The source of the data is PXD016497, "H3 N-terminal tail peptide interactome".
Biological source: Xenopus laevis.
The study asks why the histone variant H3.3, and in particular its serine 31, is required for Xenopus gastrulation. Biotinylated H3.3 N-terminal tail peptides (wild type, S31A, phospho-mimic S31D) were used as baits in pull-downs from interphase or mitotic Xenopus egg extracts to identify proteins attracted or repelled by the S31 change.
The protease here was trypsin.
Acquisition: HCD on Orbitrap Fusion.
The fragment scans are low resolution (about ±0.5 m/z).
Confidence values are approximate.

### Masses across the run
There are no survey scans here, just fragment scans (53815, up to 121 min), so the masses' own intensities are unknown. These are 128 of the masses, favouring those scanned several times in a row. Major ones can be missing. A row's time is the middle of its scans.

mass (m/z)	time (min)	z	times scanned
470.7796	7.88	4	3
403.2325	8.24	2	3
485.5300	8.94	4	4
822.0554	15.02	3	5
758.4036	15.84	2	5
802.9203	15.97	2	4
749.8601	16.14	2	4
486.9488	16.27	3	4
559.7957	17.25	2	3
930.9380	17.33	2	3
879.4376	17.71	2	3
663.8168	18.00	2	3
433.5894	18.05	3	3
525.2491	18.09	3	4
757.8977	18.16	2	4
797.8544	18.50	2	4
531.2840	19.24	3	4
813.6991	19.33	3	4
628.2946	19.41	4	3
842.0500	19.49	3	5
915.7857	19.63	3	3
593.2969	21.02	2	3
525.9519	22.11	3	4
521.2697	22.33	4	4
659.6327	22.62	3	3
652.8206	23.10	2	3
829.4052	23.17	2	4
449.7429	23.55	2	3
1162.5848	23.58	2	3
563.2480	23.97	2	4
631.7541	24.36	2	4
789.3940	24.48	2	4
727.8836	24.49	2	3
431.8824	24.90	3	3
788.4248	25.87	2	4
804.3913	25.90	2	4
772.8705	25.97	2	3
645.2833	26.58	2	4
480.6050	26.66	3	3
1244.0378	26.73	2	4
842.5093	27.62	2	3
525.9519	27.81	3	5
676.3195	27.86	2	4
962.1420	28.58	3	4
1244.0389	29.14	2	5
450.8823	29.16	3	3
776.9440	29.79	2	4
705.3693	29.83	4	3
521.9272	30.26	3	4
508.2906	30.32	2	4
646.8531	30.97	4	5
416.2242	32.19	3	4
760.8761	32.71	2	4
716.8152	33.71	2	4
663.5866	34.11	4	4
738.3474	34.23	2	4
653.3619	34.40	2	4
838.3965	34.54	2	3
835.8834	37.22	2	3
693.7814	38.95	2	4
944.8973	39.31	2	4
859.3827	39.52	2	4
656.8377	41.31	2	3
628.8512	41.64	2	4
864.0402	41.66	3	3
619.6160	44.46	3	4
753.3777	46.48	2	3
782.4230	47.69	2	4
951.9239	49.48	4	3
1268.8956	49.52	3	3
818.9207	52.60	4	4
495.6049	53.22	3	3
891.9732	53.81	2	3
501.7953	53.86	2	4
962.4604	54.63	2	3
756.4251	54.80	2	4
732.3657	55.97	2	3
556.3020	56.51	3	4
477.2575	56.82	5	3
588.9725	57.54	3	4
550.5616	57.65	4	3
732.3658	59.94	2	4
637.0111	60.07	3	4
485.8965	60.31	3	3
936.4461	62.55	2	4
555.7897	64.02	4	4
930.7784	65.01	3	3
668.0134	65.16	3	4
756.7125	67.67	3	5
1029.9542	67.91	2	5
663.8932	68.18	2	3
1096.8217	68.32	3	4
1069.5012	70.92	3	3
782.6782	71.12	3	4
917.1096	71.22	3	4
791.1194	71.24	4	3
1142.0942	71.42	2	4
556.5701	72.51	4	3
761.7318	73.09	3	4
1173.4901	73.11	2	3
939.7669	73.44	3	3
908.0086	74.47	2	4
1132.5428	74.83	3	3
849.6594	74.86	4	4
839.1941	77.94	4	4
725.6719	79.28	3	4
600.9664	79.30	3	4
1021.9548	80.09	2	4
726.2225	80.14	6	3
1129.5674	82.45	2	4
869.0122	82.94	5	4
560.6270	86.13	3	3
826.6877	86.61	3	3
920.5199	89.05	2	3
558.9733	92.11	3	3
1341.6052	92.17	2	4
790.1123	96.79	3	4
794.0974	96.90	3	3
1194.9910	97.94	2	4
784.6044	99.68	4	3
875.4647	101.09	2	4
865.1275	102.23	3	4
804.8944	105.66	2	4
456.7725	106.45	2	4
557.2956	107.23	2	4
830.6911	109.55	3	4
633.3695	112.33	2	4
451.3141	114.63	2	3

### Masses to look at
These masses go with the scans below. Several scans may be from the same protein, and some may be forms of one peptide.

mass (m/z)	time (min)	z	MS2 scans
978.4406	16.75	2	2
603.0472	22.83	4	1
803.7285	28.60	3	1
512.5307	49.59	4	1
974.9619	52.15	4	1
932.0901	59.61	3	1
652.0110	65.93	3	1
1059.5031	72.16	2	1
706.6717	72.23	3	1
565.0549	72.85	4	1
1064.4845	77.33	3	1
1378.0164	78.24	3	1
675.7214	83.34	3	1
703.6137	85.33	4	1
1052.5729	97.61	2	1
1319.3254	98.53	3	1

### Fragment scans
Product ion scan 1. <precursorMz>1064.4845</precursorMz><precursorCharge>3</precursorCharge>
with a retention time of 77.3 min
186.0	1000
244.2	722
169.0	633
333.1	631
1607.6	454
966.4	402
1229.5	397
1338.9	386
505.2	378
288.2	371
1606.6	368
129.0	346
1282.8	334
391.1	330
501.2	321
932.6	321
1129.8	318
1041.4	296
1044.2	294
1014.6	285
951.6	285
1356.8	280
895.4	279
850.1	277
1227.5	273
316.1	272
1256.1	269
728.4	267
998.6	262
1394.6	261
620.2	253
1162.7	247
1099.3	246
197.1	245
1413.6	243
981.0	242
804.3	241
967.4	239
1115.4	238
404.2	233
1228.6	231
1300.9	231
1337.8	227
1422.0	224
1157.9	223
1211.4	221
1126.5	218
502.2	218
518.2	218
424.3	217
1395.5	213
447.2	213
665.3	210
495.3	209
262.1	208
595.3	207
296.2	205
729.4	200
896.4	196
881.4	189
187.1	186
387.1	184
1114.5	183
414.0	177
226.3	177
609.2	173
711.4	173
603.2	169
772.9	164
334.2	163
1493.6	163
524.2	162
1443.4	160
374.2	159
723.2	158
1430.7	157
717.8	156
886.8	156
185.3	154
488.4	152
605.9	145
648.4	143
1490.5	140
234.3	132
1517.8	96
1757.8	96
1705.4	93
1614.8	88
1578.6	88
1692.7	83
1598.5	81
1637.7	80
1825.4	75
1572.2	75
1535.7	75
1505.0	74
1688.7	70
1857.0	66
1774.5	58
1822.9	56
Plausible peptides:
  ANFANFANFNSHTGTNANANFAQFDNFPK, 99%
From: Arf-GAP domain and FG repeat-containing protein 1 isoform X3 (agfg1.L, A0A8J0VDJ3)
What each peak is:
* 186.0 = b2
* 244.2 = y2
* 169.0 = b2-NH3
* 333.1 = b3
* 966.4 = y8
* 505.2 = y4
* 129.0 = y1-H2O
* 391.1 = y3
* 501.2 = b5-NH3
* 895.4 = y7
* 850.1 = y15^2
* 1227.5 = y10
* 316.1 = b3-NH3
* 1394.6 = y25^2 or y12-H2O
* 620.2 = y5
* 967.4 = y8 13C
* 404.2 = b4
* 1337.8 = y24^2
* 518.2 = b5
* 665.3 = b6 or y18^3
* 896.4 = y7 13C
* 881.4 = b17-H2O^2
* 1493.6 = b14
* 374.2 = y3-NH3
* 1857.0 = y17

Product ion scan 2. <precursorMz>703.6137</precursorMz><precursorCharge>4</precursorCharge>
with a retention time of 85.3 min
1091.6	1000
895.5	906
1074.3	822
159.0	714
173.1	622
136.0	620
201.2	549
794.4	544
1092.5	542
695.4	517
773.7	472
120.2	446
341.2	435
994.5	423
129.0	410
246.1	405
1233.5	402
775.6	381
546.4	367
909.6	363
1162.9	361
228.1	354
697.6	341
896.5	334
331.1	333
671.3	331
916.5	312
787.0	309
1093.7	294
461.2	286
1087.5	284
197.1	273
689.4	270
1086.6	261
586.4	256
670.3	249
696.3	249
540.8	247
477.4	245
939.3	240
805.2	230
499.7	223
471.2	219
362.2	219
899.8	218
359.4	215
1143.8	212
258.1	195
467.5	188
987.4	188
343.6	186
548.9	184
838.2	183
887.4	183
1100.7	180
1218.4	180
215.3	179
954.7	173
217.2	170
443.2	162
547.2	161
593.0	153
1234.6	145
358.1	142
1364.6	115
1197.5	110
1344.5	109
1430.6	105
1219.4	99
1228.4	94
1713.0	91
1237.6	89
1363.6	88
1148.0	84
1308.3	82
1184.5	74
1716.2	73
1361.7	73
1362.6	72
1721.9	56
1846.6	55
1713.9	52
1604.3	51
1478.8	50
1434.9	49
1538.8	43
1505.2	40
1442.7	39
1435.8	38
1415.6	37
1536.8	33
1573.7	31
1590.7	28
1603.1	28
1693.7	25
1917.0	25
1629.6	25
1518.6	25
Plausible peptides:
  TGSLEFSIAGHPNDFFPVTVSFVSKK, 99%
From: Coatomer subunit delta (XELAEV_18035401mg, A0A974HCE7)
What each peak is:
* 1091.6 = y10
* 895.5 = y8
* 159.0 = b2
* 794.4 = y7
* 1092.5 = y10 13C
* 695.4 = y6
* 120.2 = imm(F)
* 341.2 = b4-H2O
* 994.5 = y9
* 129.0 = y1-H2O
* 246.1 = b3
* 775.6 = y21^3
* 546.4 = y10^2
* 909.6 = b17^2
* 1162.9 = y21^2
* 228.1 = b3-H2O
* 697.6 = y19^3
* 896.5 = y8 13C
* 331.1 = a4
* 461.2 = y4
* 696.3 = y6 13C
* 471.2 = b5-NH3
* 362.2 = y3
* 258.1 = y2-NH3
* 443.2 = y4-H2O
* 1197.5 = b12
* 1573.7 = b15
* 1917.0 = b18

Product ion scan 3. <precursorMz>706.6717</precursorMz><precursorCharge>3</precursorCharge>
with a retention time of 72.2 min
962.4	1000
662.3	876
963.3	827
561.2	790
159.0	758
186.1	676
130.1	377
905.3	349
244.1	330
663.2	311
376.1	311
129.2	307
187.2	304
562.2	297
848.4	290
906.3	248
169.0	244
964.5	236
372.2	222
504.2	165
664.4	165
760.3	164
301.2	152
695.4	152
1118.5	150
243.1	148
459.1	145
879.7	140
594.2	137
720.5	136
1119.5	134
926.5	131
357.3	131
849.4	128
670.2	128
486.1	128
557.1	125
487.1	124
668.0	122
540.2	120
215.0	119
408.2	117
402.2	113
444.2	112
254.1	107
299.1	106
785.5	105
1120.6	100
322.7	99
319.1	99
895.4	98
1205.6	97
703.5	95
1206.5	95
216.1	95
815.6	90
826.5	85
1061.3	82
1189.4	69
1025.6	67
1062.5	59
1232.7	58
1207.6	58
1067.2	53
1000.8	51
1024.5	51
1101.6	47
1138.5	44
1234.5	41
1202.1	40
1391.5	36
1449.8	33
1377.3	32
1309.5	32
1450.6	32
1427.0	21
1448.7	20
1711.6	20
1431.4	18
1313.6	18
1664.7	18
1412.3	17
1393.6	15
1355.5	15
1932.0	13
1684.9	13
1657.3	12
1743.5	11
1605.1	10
Plausible peptides:
  GQIEEIGWSGVGGWTGQGGSR, 99%
From: ATP-dependent 6-phosphofructokinase (pfkm.S, Q6DD69)
What each peak is:
* 962.4 = y10
* 662.3 = y7
* 561.2 = y6
* 159.0 = imm(W)
* 186.1 = b2
* 905.3 = y9
* 244.1 = y2-H2O
* 663.2 = y7 13C
* 376.1 = y4
* 562.2 = y6 13C
* 848.4 = y8
* 906.3 = y9 13C
* 169.0 = b2-NH3
* 504.2 = y5
* 301.2 = y3-H2O
* 1118.5 = y12
* 594.2 = y13-H2O^2
* 1119.5 = y12 13C
* 849.4 = y8 13C
* 670.2 = b6
* 486.1 = y5-H2O
* 557.1 = b5
* 540.2 = b5-NH3
* 299.1 = b3
* 319.1 = y3
* 895.4 = b8-H2O
* 1205.6 = y13
* 1061.3 = y11
* 1062.5 = y11 13C
* 1101.6 = y12-NH3
* 1138.5 = b11-H2O
* 1391.5 = y14
* 1448.7 = y15

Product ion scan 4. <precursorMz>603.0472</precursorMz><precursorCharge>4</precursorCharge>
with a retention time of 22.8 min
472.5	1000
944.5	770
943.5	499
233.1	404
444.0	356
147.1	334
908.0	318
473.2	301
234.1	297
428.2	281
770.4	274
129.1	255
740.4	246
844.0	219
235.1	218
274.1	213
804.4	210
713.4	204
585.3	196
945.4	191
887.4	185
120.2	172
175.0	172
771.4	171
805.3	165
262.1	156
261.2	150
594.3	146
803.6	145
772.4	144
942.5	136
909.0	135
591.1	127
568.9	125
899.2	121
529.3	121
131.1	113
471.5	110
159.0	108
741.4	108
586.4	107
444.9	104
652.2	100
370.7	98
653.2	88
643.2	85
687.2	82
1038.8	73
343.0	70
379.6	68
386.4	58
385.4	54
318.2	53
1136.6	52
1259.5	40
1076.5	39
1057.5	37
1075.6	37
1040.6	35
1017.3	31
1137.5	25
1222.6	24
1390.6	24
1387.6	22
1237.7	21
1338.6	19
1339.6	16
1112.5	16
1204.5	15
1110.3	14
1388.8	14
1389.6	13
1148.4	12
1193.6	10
Plausible peptides:
  SSSADFGAFNSTTHSTAPSKPALK, 99%
From: Arf-GAP domain and FG repeat-containing protein 1 isoform X3 (agfg1.L, A0A8J0VDJ3)
What each peak is:
* 147.1 = y1
* 908.0 = y18^2
* 428.2 = y4
* 770.4 = y15^2
* 129.1 = y1-H2O
* 740.4 = y7
* 844.0 = y16^2
* 713.4 = y14^2
* 120.2 = imm(F)
* 175.0 = b2
* 262.1 = b3
* 568.9 = y11^2
* 899.2 = y18-H2O^2
* 741.4 = y7 13C
* 652.2 = b7
* 370.7 = y7^2
* 643.2 = y6
* 1136.6 = y11
* 1075.6 = b22^2
* 1137.5 = y11 13C
* 1237.7 = y12
* 1338.6 = y13
* 1339.6 = y13 13C

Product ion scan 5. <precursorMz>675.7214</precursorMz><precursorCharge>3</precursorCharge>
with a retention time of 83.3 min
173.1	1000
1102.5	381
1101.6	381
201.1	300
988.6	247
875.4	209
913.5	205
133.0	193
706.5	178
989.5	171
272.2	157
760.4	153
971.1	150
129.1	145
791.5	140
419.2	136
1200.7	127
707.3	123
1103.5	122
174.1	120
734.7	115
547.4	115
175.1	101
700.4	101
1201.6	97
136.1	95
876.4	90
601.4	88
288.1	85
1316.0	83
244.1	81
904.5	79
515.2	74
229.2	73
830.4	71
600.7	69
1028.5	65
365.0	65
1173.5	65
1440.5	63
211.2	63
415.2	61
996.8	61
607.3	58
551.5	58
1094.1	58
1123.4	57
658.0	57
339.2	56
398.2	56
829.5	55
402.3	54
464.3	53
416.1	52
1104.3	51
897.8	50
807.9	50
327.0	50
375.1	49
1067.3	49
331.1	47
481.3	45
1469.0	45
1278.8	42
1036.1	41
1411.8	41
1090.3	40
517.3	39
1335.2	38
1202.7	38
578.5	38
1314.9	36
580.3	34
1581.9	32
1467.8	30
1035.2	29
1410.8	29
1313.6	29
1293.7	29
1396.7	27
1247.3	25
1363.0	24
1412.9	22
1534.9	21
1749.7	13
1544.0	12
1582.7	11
Plausible peptides:
  TVSGVNGPLVILDNVKFPR, 99%
From: Vacuolar proton pump subunit B (atp6v1b2.S, Q7ZTJ4)
What each peak is:
* 173.1 = a2
* 1101.6 = y9
* 201.1 = b2
* 988.6 = y8
* 875.4 = y7
* 989.5 = y8 13C
* 272.2 = y2
* 760.4 = y6
* 791.5 = y14^2
* 419.2 = y3
* 1200.7 = y10
* 734.7 = y13^2
* 547.4 = y4
* 175.1 = y1
* 1201.6 = y10 13C
* 876.4 = y7 13C
* 288.1 = b3
* 551.5 = y9^2
* 402.3 = y3-NH3
* 1581.9 = y14
* 1467.8 = y13
* 1410.8 = y12
* 1313.6 = y11
* 1582.7 = y14 13C

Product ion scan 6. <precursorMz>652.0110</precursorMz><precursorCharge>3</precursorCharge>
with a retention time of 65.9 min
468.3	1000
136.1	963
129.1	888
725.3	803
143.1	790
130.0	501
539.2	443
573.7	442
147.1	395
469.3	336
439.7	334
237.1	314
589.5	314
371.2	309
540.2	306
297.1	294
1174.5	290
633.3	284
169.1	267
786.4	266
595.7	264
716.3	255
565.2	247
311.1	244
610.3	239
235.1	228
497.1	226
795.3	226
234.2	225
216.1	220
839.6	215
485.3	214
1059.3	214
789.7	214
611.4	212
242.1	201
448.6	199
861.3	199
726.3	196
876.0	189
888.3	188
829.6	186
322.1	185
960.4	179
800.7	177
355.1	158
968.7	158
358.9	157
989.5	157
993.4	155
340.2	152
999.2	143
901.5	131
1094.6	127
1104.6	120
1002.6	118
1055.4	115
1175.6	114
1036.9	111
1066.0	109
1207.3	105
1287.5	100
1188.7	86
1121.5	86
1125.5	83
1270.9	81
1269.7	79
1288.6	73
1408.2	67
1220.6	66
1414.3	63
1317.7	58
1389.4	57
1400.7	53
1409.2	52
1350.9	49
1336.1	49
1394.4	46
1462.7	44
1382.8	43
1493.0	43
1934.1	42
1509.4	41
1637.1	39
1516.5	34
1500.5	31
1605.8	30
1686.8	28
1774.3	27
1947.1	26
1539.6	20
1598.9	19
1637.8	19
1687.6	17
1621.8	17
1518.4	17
Plausible peptides:
  GLPAQSLLANTYWAPHSK, 99%
From: RNA helicase aquarius (aqr.L, A0A1L8FAT2)
What each peak is:
* 468.3 = y4
* 136.1 = imm(Y)
* 129.1 = y1-H2O
* 725.3 = y6
* 143.1 = a2
* 539.2 = y5
* 147.1 = y1
* 469.3 = y4 13C
* 371.2 = y3
* 1174.5 = y10
* 633.3 = y17^3
* 595.7 = y16^3
* 234.2 = y2
* 216.1 = y2-H2O
* 861.3 = b16^2
* 726.3 = y6 13C
* 888.3 = y7
* 989.5 = y8
* 1175.6 = y10 13C
* 1287.5 = y11
* 1269.7 = y11-H2O
* 1288.6 = y11 13C
* 1400.7 = y12
* 1382.8 = y12-H2O
* 1686.8 = y15

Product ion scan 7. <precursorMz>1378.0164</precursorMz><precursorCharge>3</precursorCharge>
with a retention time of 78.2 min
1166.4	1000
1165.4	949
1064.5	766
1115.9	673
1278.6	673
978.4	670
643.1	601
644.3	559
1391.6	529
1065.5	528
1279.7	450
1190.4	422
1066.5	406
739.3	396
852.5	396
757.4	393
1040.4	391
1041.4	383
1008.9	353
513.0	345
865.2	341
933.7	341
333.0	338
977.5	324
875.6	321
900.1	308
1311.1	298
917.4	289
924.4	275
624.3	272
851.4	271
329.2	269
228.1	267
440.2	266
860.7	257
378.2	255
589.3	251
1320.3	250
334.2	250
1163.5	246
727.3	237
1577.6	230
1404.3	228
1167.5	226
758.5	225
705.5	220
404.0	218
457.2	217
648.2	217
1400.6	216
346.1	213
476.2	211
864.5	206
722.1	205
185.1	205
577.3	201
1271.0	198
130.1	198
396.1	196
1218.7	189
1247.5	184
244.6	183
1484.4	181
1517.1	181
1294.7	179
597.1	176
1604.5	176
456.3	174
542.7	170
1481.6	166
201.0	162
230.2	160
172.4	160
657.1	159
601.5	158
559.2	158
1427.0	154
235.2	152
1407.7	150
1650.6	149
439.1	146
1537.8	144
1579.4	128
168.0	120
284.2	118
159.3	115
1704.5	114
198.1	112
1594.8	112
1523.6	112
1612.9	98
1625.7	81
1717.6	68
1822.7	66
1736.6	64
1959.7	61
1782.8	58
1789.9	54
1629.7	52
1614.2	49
Plausible peptides: none found

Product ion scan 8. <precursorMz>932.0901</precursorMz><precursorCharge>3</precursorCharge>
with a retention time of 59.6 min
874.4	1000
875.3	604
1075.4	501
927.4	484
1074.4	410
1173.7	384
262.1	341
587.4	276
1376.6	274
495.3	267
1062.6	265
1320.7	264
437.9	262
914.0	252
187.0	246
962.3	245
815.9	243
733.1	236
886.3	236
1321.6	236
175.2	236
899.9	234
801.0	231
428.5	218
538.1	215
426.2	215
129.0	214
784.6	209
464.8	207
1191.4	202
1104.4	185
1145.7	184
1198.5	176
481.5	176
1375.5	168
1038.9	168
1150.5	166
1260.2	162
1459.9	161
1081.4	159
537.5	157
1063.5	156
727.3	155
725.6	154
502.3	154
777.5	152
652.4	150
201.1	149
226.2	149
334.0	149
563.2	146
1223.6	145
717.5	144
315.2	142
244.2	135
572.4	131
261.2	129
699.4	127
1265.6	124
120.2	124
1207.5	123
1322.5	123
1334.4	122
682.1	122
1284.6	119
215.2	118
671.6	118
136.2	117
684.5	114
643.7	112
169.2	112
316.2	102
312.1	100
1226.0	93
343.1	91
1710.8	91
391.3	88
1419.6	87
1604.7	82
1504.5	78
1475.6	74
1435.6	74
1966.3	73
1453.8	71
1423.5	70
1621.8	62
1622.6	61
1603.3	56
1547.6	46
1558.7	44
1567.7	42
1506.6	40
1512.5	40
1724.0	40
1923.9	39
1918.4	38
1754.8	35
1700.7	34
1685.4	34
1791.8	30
Plausible peptides:
  ANNRAAEEAFVSDVEETSPGTEWER, 99%
From: Clathrin light chain (clta.L, Q0IH96)
What each peak is:
* 874.4 = y7
* 875.3 = y7 13C
* 927.4 = b9
* 1074.4 = b10
* 1173.7 = b11
* 587.4 = b11^2
* 1062.6 = y9
* 1320.7 = y11
* 437.9 = y7^2
* 1321.6 = y11 13C
* 175.2 = y1
* 538.1 = b10^2
* 1191.4 = y10
* 1145.7 = a11
* 481.5 = y8^2
* 1375.5 = b13
* 1063.5 = y9 13C
* 727.3 = b7
* 777.5 = y6
* 699.4 = a7
* 120.2 = imm(F)
* 169.2 = b2-NH3
* 1419.6 = y12
* 1621.8 = y14
* 1622.6 = y14 13C

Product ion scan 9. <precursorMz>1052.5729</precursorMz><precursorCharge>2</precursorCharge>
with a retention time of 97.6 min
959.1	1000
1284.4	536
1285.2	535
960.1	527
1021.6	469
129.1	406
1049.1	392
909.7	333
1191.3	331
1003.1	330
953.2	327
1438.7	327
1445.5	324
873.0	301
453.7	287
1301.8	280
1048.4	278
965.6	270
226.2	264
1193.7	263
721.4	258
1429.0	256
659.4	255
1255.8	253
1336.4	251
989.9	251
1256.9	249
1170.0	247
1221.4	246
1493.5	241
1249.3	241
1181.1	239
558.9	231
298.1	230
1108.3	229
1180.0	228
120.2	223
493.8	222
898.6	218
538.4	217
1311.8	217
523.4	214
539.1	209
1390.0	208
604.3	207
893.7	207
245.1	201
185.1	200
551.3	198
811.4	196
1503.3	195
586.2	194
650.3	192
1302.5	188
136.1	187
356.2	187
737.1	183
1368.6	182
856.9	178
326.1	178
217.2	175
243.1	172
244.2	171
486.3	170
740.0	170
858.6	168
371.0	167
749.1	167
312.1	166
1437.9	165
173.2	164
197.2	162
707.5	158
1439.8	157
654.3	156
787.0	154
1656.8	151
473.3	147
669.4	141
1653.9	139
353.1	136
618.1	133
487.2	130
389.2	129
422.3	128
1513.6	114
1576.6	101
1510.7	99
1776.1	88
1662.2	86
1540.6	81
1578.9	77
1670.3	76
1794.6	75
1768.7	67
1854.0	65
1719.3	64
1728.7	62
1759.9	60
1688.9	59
Plausible peptides: no confident match

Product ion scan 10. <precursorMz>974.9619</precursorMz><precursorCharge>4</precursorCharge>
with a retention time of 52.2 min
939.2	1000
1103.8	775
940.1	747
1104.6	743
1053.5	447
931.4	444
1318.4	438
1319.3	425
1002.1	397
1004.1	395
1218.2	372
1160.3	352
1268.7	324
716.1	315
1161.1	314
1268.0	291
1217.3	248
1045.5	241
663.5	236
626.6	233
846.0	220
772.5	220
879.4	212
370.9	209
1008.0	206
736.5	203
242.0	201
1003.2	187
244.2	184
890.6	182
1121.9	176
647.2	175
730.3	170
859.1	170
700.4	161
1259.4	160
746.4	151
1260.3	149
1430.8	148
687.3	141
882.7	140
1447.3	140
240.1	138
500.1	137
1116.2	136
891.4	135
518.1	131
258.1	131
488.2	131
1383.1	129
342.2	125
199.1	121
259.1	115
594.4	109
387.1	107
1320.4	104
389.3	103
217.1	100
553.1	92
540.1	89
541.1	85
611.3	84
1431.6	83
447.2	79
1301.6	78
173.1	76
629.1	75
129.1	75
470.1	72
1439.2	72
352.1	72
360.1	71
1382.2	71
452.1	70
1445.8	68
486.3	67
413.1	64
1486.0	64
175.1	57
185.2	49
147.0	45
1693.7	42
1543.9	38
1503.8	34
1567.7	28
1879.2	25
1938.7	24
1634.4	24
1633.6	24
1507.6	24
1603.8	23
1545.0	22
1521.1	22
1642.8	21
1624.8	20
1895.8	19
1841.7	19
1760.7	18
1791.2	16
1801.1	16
Plausible peptides:
  DGSEEETEQEQTTNLTVEPHVIPNRGPYPYNQPK, 99%
From: RNA helicase aquarius (aqr.L, A0A1L8FAT2)
What each peak is:
* 939.2 = y16^2
* 1103.8 = y19^2
* 1053.5 = y18^2
* 1318.4 = y23^2
* 1002.1 = b18-H2O^2
* 1160.3 = y20^2
* 716.1 = y12^2
* 1268.0 = y22^2
* 1217.3 = y21^2
* 772.5 = y13^2
* 879.4 = y23^3
* 242.0 = b3-H2O
* 244.2 = y2
* 890.6 = y15^2
* 647.2 = b6
* 730.3 = b7-H2O or y19-H2O^3
* 746.4 = y6
* 1430.8 = y12
* 500.1 = b5-H2O
* 518.1 = b5
* 389.3 = b4
* 1431.6 = y12 13C
* 173.1 = b2
* 629.1 = b6-H2O
* 129.1 = y1-H2O
* 1382.2 = y24^2
* 486.3 = y4
* 147.0 = y1
* 1543.9 = y13
* 1545.0 = y13 13C
* 1642.8 = y14

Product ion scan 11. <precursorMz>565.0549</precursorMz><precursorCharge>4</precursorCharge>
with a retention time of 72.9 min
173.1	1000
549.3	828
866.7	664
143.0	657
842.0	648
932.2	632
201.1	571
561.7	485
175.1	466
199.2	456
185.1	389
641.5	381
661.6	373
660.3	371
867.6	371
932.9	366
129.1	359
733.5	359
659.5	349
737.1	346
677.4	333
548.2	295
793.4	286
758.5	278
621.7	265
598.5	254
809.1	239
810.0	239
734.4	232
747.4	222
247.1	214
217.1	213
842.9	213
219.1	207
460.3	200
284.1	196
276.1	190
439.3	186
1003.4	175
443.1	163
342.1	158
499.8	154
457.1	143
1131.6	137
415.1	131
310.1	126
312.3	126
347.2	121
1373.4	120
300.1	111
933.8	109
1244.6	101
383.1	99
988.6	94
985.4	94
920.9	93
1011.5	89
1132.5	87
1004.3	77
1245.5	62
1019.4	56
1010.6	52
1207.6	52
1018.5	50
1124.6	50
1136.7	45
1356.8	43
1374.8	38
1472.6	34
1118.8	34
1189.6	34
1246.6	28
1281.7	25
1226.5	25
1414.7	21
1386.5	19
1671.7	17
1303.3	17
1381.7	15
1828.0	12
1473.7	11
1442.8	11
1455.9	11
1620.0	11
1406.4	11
Plausible peptides:
  SLVFQPLVELKEQTDFAHR, 99%
From: ATP-dependent 6-phosphofructokinase (pfkm.S, Q6DD69)
What each peak is:
* 173.1 = a2
* 842.0 = y14^2
* 201.1 = b2
* 561.7 = y14^3
* 175.1 = y1
* 737.1 = y12^2
* 793.4 = y13^2
* 747.4 = b13-H2O^2
* 1003.4 = y8
* 1131.6 = y9
* 312.3 = y2
* 1373.4 = y11
* 300.1 = b3
* 1244.6 = y10
* 383.1 = y3
* 985.4 = y8-H2O
* 1132.5 = y9 13C
* 1004.3 = y8 13C
* 1245.5 = y10 13C
* 1472.6 = y12
* 1226.5 = y10-H2O
* 1473.7 = y12 13C

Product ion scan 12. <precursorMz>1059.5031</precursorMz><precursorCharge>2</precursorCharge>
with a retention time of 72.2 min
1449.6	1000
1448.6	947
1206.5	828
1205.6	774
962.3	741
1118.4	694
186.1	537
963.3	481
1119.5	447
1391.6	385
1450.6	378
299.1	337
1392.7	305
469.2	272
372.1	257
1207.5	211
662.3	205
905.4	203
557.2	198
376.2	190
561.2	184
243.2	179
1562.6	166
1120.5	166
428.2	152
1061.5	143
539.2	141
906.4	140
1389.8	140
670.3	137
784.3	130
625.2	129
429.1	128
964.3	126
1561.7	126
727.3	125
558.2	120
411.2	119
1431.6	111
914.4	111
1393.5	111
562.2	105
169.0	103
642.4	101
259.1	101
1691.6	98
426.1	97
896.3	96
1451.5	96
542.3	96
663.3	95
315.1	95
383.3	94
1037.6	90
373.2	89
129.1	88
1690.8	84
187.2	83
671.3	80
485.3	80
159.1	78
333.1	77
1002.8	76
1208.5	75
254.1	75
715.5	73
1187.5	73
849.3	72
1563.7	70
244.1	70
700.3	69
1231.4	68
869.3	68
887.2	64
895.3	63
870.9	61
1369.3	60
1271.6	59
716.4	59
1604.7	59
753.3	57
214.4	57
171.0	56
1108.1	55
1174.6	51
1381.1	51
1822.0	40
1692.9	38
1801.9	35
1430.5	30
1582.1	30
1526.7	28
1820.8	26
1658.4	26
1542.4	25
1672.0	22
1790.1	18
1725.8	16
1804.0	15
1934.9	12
Same neutral mass as scan 3, at another charge and at about the same time. The peaks in common include that scan's y7, y9, y10, y11, y12, y13, y14 and y15.
Plausible peptides:
  GQIEEIGWSGVGGWTGQGGSR, 99%
From: ATP-dependent 6-phosphofructokinase (pfkm.S, Q6DD69)
What each peak is:
* 1449.6 = y15 13C
* 1448.6 = y15
* 1205.6 = y13
* 962.3 = y10
* 1118.4 = y12
* 186.1 = b2
* 963.3 = y10 13C
* 1119.5 = y12 13C
* 1391.6 = y14
* 299.1 = b3
* 1392.7 = y14 13C
* 662.3 = y7
* 905.4 = y9
* 557.2 = b5
* 376.2 = y4
* 561.2 = y6
* 428.2 = b4
* 1061.5 = y11
* 539.2 = b5-H2O
* 906.4 = y9 13C
* 670.3 = b6
* 1561.7 = y16
* 727.3 = b7
* 411.2 = b4-NH3
* 1431.6 = y15-NH3
* 169.0 = b2-NH3
* 642.4 = a6
* 1691.6 = y17 13C
* 896.3 = b8-NH3
* 663.3 = y7 13C
* 1690.8 = y17
* 159.1 = imm(W)
* 1187.5 = y13-H2O
* 895.3 = b8-H2O
* 1801.9 = y18-H2O
* 1430.5 = y15-H2O
* 1725.8 = b17-NH3

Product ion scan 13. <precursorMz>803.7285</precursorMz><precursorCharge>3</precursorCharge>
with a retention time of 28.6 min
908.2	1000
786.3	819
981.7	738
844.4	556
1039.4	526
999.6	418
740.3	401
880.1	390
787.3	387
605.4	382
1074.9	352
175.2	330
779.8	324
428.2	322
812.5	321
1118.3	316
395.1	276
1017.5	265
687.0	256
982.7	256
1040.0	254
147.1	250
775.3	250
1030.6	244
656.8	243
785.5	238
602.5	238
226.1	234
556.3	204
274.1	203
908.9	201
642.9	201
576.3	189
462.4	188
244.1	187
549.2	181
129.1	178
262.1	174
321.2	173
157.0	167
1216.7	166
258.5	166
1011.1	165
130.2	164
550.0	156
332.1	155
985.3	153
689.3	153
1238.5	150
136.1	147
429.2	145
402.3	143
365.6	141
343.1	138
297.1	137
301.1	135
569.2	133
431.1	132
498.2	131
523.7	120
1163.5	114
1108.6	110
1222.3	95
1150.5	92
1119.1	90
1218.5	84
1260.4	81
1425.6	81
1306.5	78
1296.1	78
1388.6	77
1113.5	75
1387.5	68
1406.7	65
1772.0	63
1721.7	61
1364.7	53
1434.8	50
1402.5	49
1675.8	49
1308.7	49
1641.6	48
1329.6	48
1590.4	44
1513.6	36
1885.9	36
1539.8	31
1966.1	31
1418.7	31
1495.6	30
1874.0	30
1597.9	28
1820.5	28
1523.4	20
The same neutral mass as scan 4, at another charge, but 6 min later. Recurring here: scan 4's b2, b3, y1, y4, y7, y16^2 and y18^2.
Plausible peptides:
  SSSADFGAFNSTTHSTAPSKPALK, 99%
From: Arf-GAP domain and FG repeat-containing protein 1 isoform X3 (agfg1.L, A0A8J0VDJ3)
What each peak is:
* 908.2 = y18^2
* 981.7 = y19^2
* 844.4 = y16^2
* 1039.4 = y20^2
* 999.6 = y10
* 740.3 = y7
* 1074.9 = y21^2
* 175.2 = b2
* 428.2 = y4
* 1118.3 = y22^2
* 1040.0 = b21^2
* 147.1 = y1
* 556.3 = y5
* 244.1 = b3-H2O
* 129.1 = y1-H2O
* 262.1 = b3
* 157.0 = b2-H2O
* 1425.6 = y14
* 1539.8 = y15

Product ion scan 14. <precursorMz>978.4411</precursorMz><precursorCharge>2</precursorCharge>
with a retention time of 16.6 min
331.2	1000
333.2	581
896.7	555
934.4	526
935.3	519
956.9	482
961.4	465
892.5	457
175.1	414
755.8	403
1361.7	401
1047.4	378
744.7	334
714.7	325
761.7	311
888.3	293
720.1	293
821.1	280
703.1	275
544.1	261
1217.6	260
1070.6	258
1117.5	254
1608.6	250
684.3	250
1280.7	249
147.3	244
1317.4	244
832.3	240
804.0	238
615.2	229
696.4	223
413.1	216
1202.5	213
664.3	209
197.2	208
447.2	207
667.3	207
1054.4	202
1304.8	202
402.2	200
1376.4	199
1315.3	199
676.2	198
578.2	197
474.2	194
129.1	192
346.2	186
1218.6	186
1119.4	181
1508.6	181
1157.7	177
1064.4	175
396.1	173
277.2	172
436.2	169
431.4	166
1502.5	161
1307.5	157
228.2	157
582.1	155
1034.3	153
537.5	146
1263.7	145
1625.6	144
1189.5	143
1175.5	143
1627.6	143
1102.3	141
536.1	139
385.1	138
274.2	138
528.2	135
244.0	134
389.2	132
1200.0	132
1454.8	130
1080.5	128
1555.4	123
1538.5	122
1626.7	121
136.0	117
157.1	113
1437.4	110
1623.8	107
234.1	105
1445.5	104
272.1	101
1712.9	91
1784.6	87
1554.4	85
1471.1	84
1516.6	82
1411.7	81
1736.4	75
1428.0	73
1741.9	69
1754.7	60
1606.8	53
Plausible peptides:
  SSSADFGSFNSTAHSAAPSK, 99%
From: a variant or close relative of Arf-GAP domain and FG repeat-containing protein 1 isoform X3 (agfg1.L, A0A8J0VDJ3)
What each peak is:
* 331.2 = y3
* 333.2 = b4
* 175.1 = b2
* 1361.7 = y14
* 1217.6 = y12
* 1070.6 = y11
* 1608.6 = b17-NH3
* 147.3 = y1
* 1304.8 = y13
* 402.2 = y4
* 129.1 = y1-H2O
* 1218.6 = y12 13C
* 536.1 = y11^2
* 157.1 = b2-H2O
* 1623.8 = y16
* 234.1 = y2 or a3
* 1606.8 = y16-NH3

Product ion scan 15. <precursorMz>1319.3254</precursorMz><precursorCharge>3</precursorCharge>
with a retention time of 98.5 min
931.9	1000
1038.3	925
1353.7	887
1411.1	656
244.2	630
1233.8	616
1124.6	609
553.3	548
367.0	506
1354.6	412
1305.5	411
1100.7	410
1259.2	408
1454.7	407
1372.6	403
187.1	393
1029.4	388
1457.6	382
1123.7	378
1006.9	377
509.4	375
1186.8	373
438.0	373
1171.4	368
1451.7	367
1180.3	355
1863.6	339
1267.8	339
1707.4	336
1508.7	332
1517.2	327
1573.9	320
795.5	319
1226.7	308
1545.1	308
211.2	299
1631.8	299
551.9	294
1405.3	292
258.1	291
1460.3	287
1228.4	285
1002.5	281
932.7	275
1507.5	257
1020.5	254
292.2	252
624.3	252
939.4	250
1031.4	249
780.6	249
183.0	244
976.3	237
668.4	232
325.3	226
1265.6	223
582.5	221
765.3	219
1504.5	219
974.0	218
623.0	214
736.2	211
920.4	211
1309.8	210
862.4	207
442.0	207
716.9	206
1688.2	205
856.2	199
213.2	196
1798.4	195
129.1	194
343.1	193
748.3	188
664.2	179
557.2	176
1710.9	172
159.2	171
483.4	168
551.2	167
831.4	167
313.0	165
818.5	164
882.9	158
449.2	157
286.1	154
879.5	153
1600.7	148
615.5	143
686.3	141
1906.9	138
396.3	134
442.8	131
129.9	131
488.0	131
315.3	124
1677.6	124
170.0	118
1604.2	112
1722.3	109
Plausible peptides:
  SVAPLNLDNLVIGQYIGNPDGQGEAQEGYLDDRTVPK, 90%
From: Glucose-6-phosphate 1-dehydrogenase (g6pd.L, A0A8J1LEI1)
What each peak is:
* 1038.3 = y19^2
* 1411.1 = y26^2
* 244.2 = y2
* 187.1 = b2
* 1123.7 = y21^2
* 1180.3 = y22^2
* 1517.2 = y28^2
* 1573.9 = y29^2
* 258.1 = b3
* 1460.3 = y27^2
* 1507.5 = b29^2
* 1020.5 = b10-NH3
* 325.3 = y3-H2O
* 974.0 = y27^3
* 1688.2 = y31^2
* 856.2 = b16^2
* 1798.4 = b34-H2O^2
* 129.1 = y1-H2O
* 343.1 = y3
* 1710.9 = b16
* 159.2 = a2
* 1677.6 = y15

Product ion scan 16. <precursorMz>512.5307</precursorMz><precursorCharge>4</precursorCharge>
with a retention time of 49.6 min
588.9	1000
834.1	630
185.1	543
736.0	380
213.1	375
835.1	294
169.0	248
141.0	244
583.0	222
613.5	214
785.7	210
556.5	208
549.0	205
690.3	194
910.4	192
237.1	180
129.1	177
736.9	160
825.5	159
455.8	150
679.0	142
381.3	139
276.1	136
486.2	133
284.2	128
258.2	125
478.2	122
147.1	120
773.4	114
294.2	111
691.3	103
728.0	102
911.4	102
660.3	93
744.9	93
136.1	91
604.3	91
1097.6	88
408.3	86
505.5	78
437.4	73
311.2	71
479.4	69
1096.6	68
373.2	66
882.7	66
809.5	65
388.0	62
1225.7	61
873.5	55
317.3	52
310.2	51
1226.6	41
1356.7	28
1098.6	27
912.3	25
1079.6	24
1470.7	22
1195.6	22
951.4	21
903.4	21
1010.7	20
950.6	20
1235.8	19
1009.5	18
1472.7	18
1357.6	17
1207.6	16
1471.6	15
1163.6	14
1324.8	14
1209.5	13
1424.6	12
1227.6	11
Plausible peptides:
  VLAPPVNMESVHLRVEEK, 99%
From: Coatomer subunit delta (XELAEV_18035401mg, A0A974HCE7)
What each peak is:
* 588.9 = y15^3
* 834.1 = y14^2
* 185.1 = a2
* 736.0 = y12^2
* 213.1 = b2
* 613.5 = y10^2
* 785.7 = y13^2
* 556.5 = y14^3
* 549.0 = y9^2
* 910.4 = y7
* 129.1 = y1-H2O
* 455.8 = y7^2
* 679.0 = y11^2
* 381.3 = b4
* 276.1 = y2
* 486.2 = y4-H2O
* 284.2 = b3
* 258.2 = y2-H2O
* 478.2 = b5
* 147.1 = y1
* 773.4 = y6
* 911.4 = y7 13C
* 660.3 = y5
* 604.3 = y10-H2O^2
* 505.5 = y8^2
* 1096.6 = y9
* 882.7 = y15^2
* 1225.7 = y10
* 873.5 = y15-H2O^2
* 1226.6 = y10 13C
* 1356.7 = y11
* 1079.6 = y9-NH3
* 1470.7 = y12
* 951.4 = b9
* 1009.5 = y8
* 1357.6 = y11 13C
* 1471.6 = y12 13C

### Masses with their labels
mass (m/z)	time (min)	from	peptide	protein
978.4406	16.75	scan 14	SSSADFGSFNSTAHSAAPSK	a variant or close relative of agfg1.L
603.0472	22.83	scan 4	SSSADFGAFNSTTHSTAPSKPALK	agfg1.L
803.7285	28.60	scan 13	SSSADFGAFNSTTHSTAPSKPALK	agfg1.L
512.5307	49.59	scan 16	VLAPPVNMESVHLRVEEK	Coatomer subunit delta (A0A974HCE7)
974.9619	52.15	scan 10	DGSEEETEQEQTTNLTVEPHVIPNRGPYPYNQPK	aqr.L
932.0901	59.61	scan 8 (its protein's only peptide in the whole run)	ANNRAAEEAFVSDVEETSPGTEWER	clta.L (rests on one peptide)
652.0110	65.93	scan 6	GLPAQSLLANTYWAPHSK	aqr.L
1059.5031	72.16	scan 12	GQIEEIGWSGVGGWTGQGGSR	pfkm.S
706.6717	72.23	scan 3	GQIEEIGWSGVGGWTGQGGSR	pfkm.S
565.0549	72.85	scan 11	SLVFQPLVELKEQTDFAHR	pfkm.S
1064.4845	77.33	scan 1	ANFANFANFNSHTGTNANANFAQFDNFPK	agfg1.L
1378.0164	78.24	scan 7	unknown	-
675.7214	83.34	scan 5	TVSGVNGPLVILDNVKFPR	atp6v1b2.S
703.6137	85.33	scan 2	TGSLEFSIAGHPNDFFPVTVSFVSKK	Coatomer subunit delta (A0A974HCE7)
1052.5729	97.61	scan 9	unknown	-
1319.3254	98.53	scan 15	SVAPLNLDNLVIGQYIGNPDGQGEAQEGYLDDRTVPK	g6pd.L

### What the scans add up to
- Scans 1, 4, 13 and 14: 3 peptides of Arf-GAP domain and FG repeat-containing protein 1 isoform X3 (agfg1.L, A0A8J0VDJ3) or of its close relatives.
- Scans 2 and 16: 2 peptides of Coatomer subunit delta (XELAEV_18035401mg, A0A974HCE7). These scans cover residues 267-284 and 454-479 of its 514 residues.
- Scans 3, 11 and 12: 2 peptides of ATP-dependent 6-phosphofructokinase (pfkm.S, Q6DD69). These scans cover residues 474-494 and 745-763 of its 808 residues.
- Scans 6 and 10: 2 peptides of RNA helicase aquarius (aqr.L, A0A1L8FAT2). These scans cover residues 4-21 and 749-782 of its 1566 residues.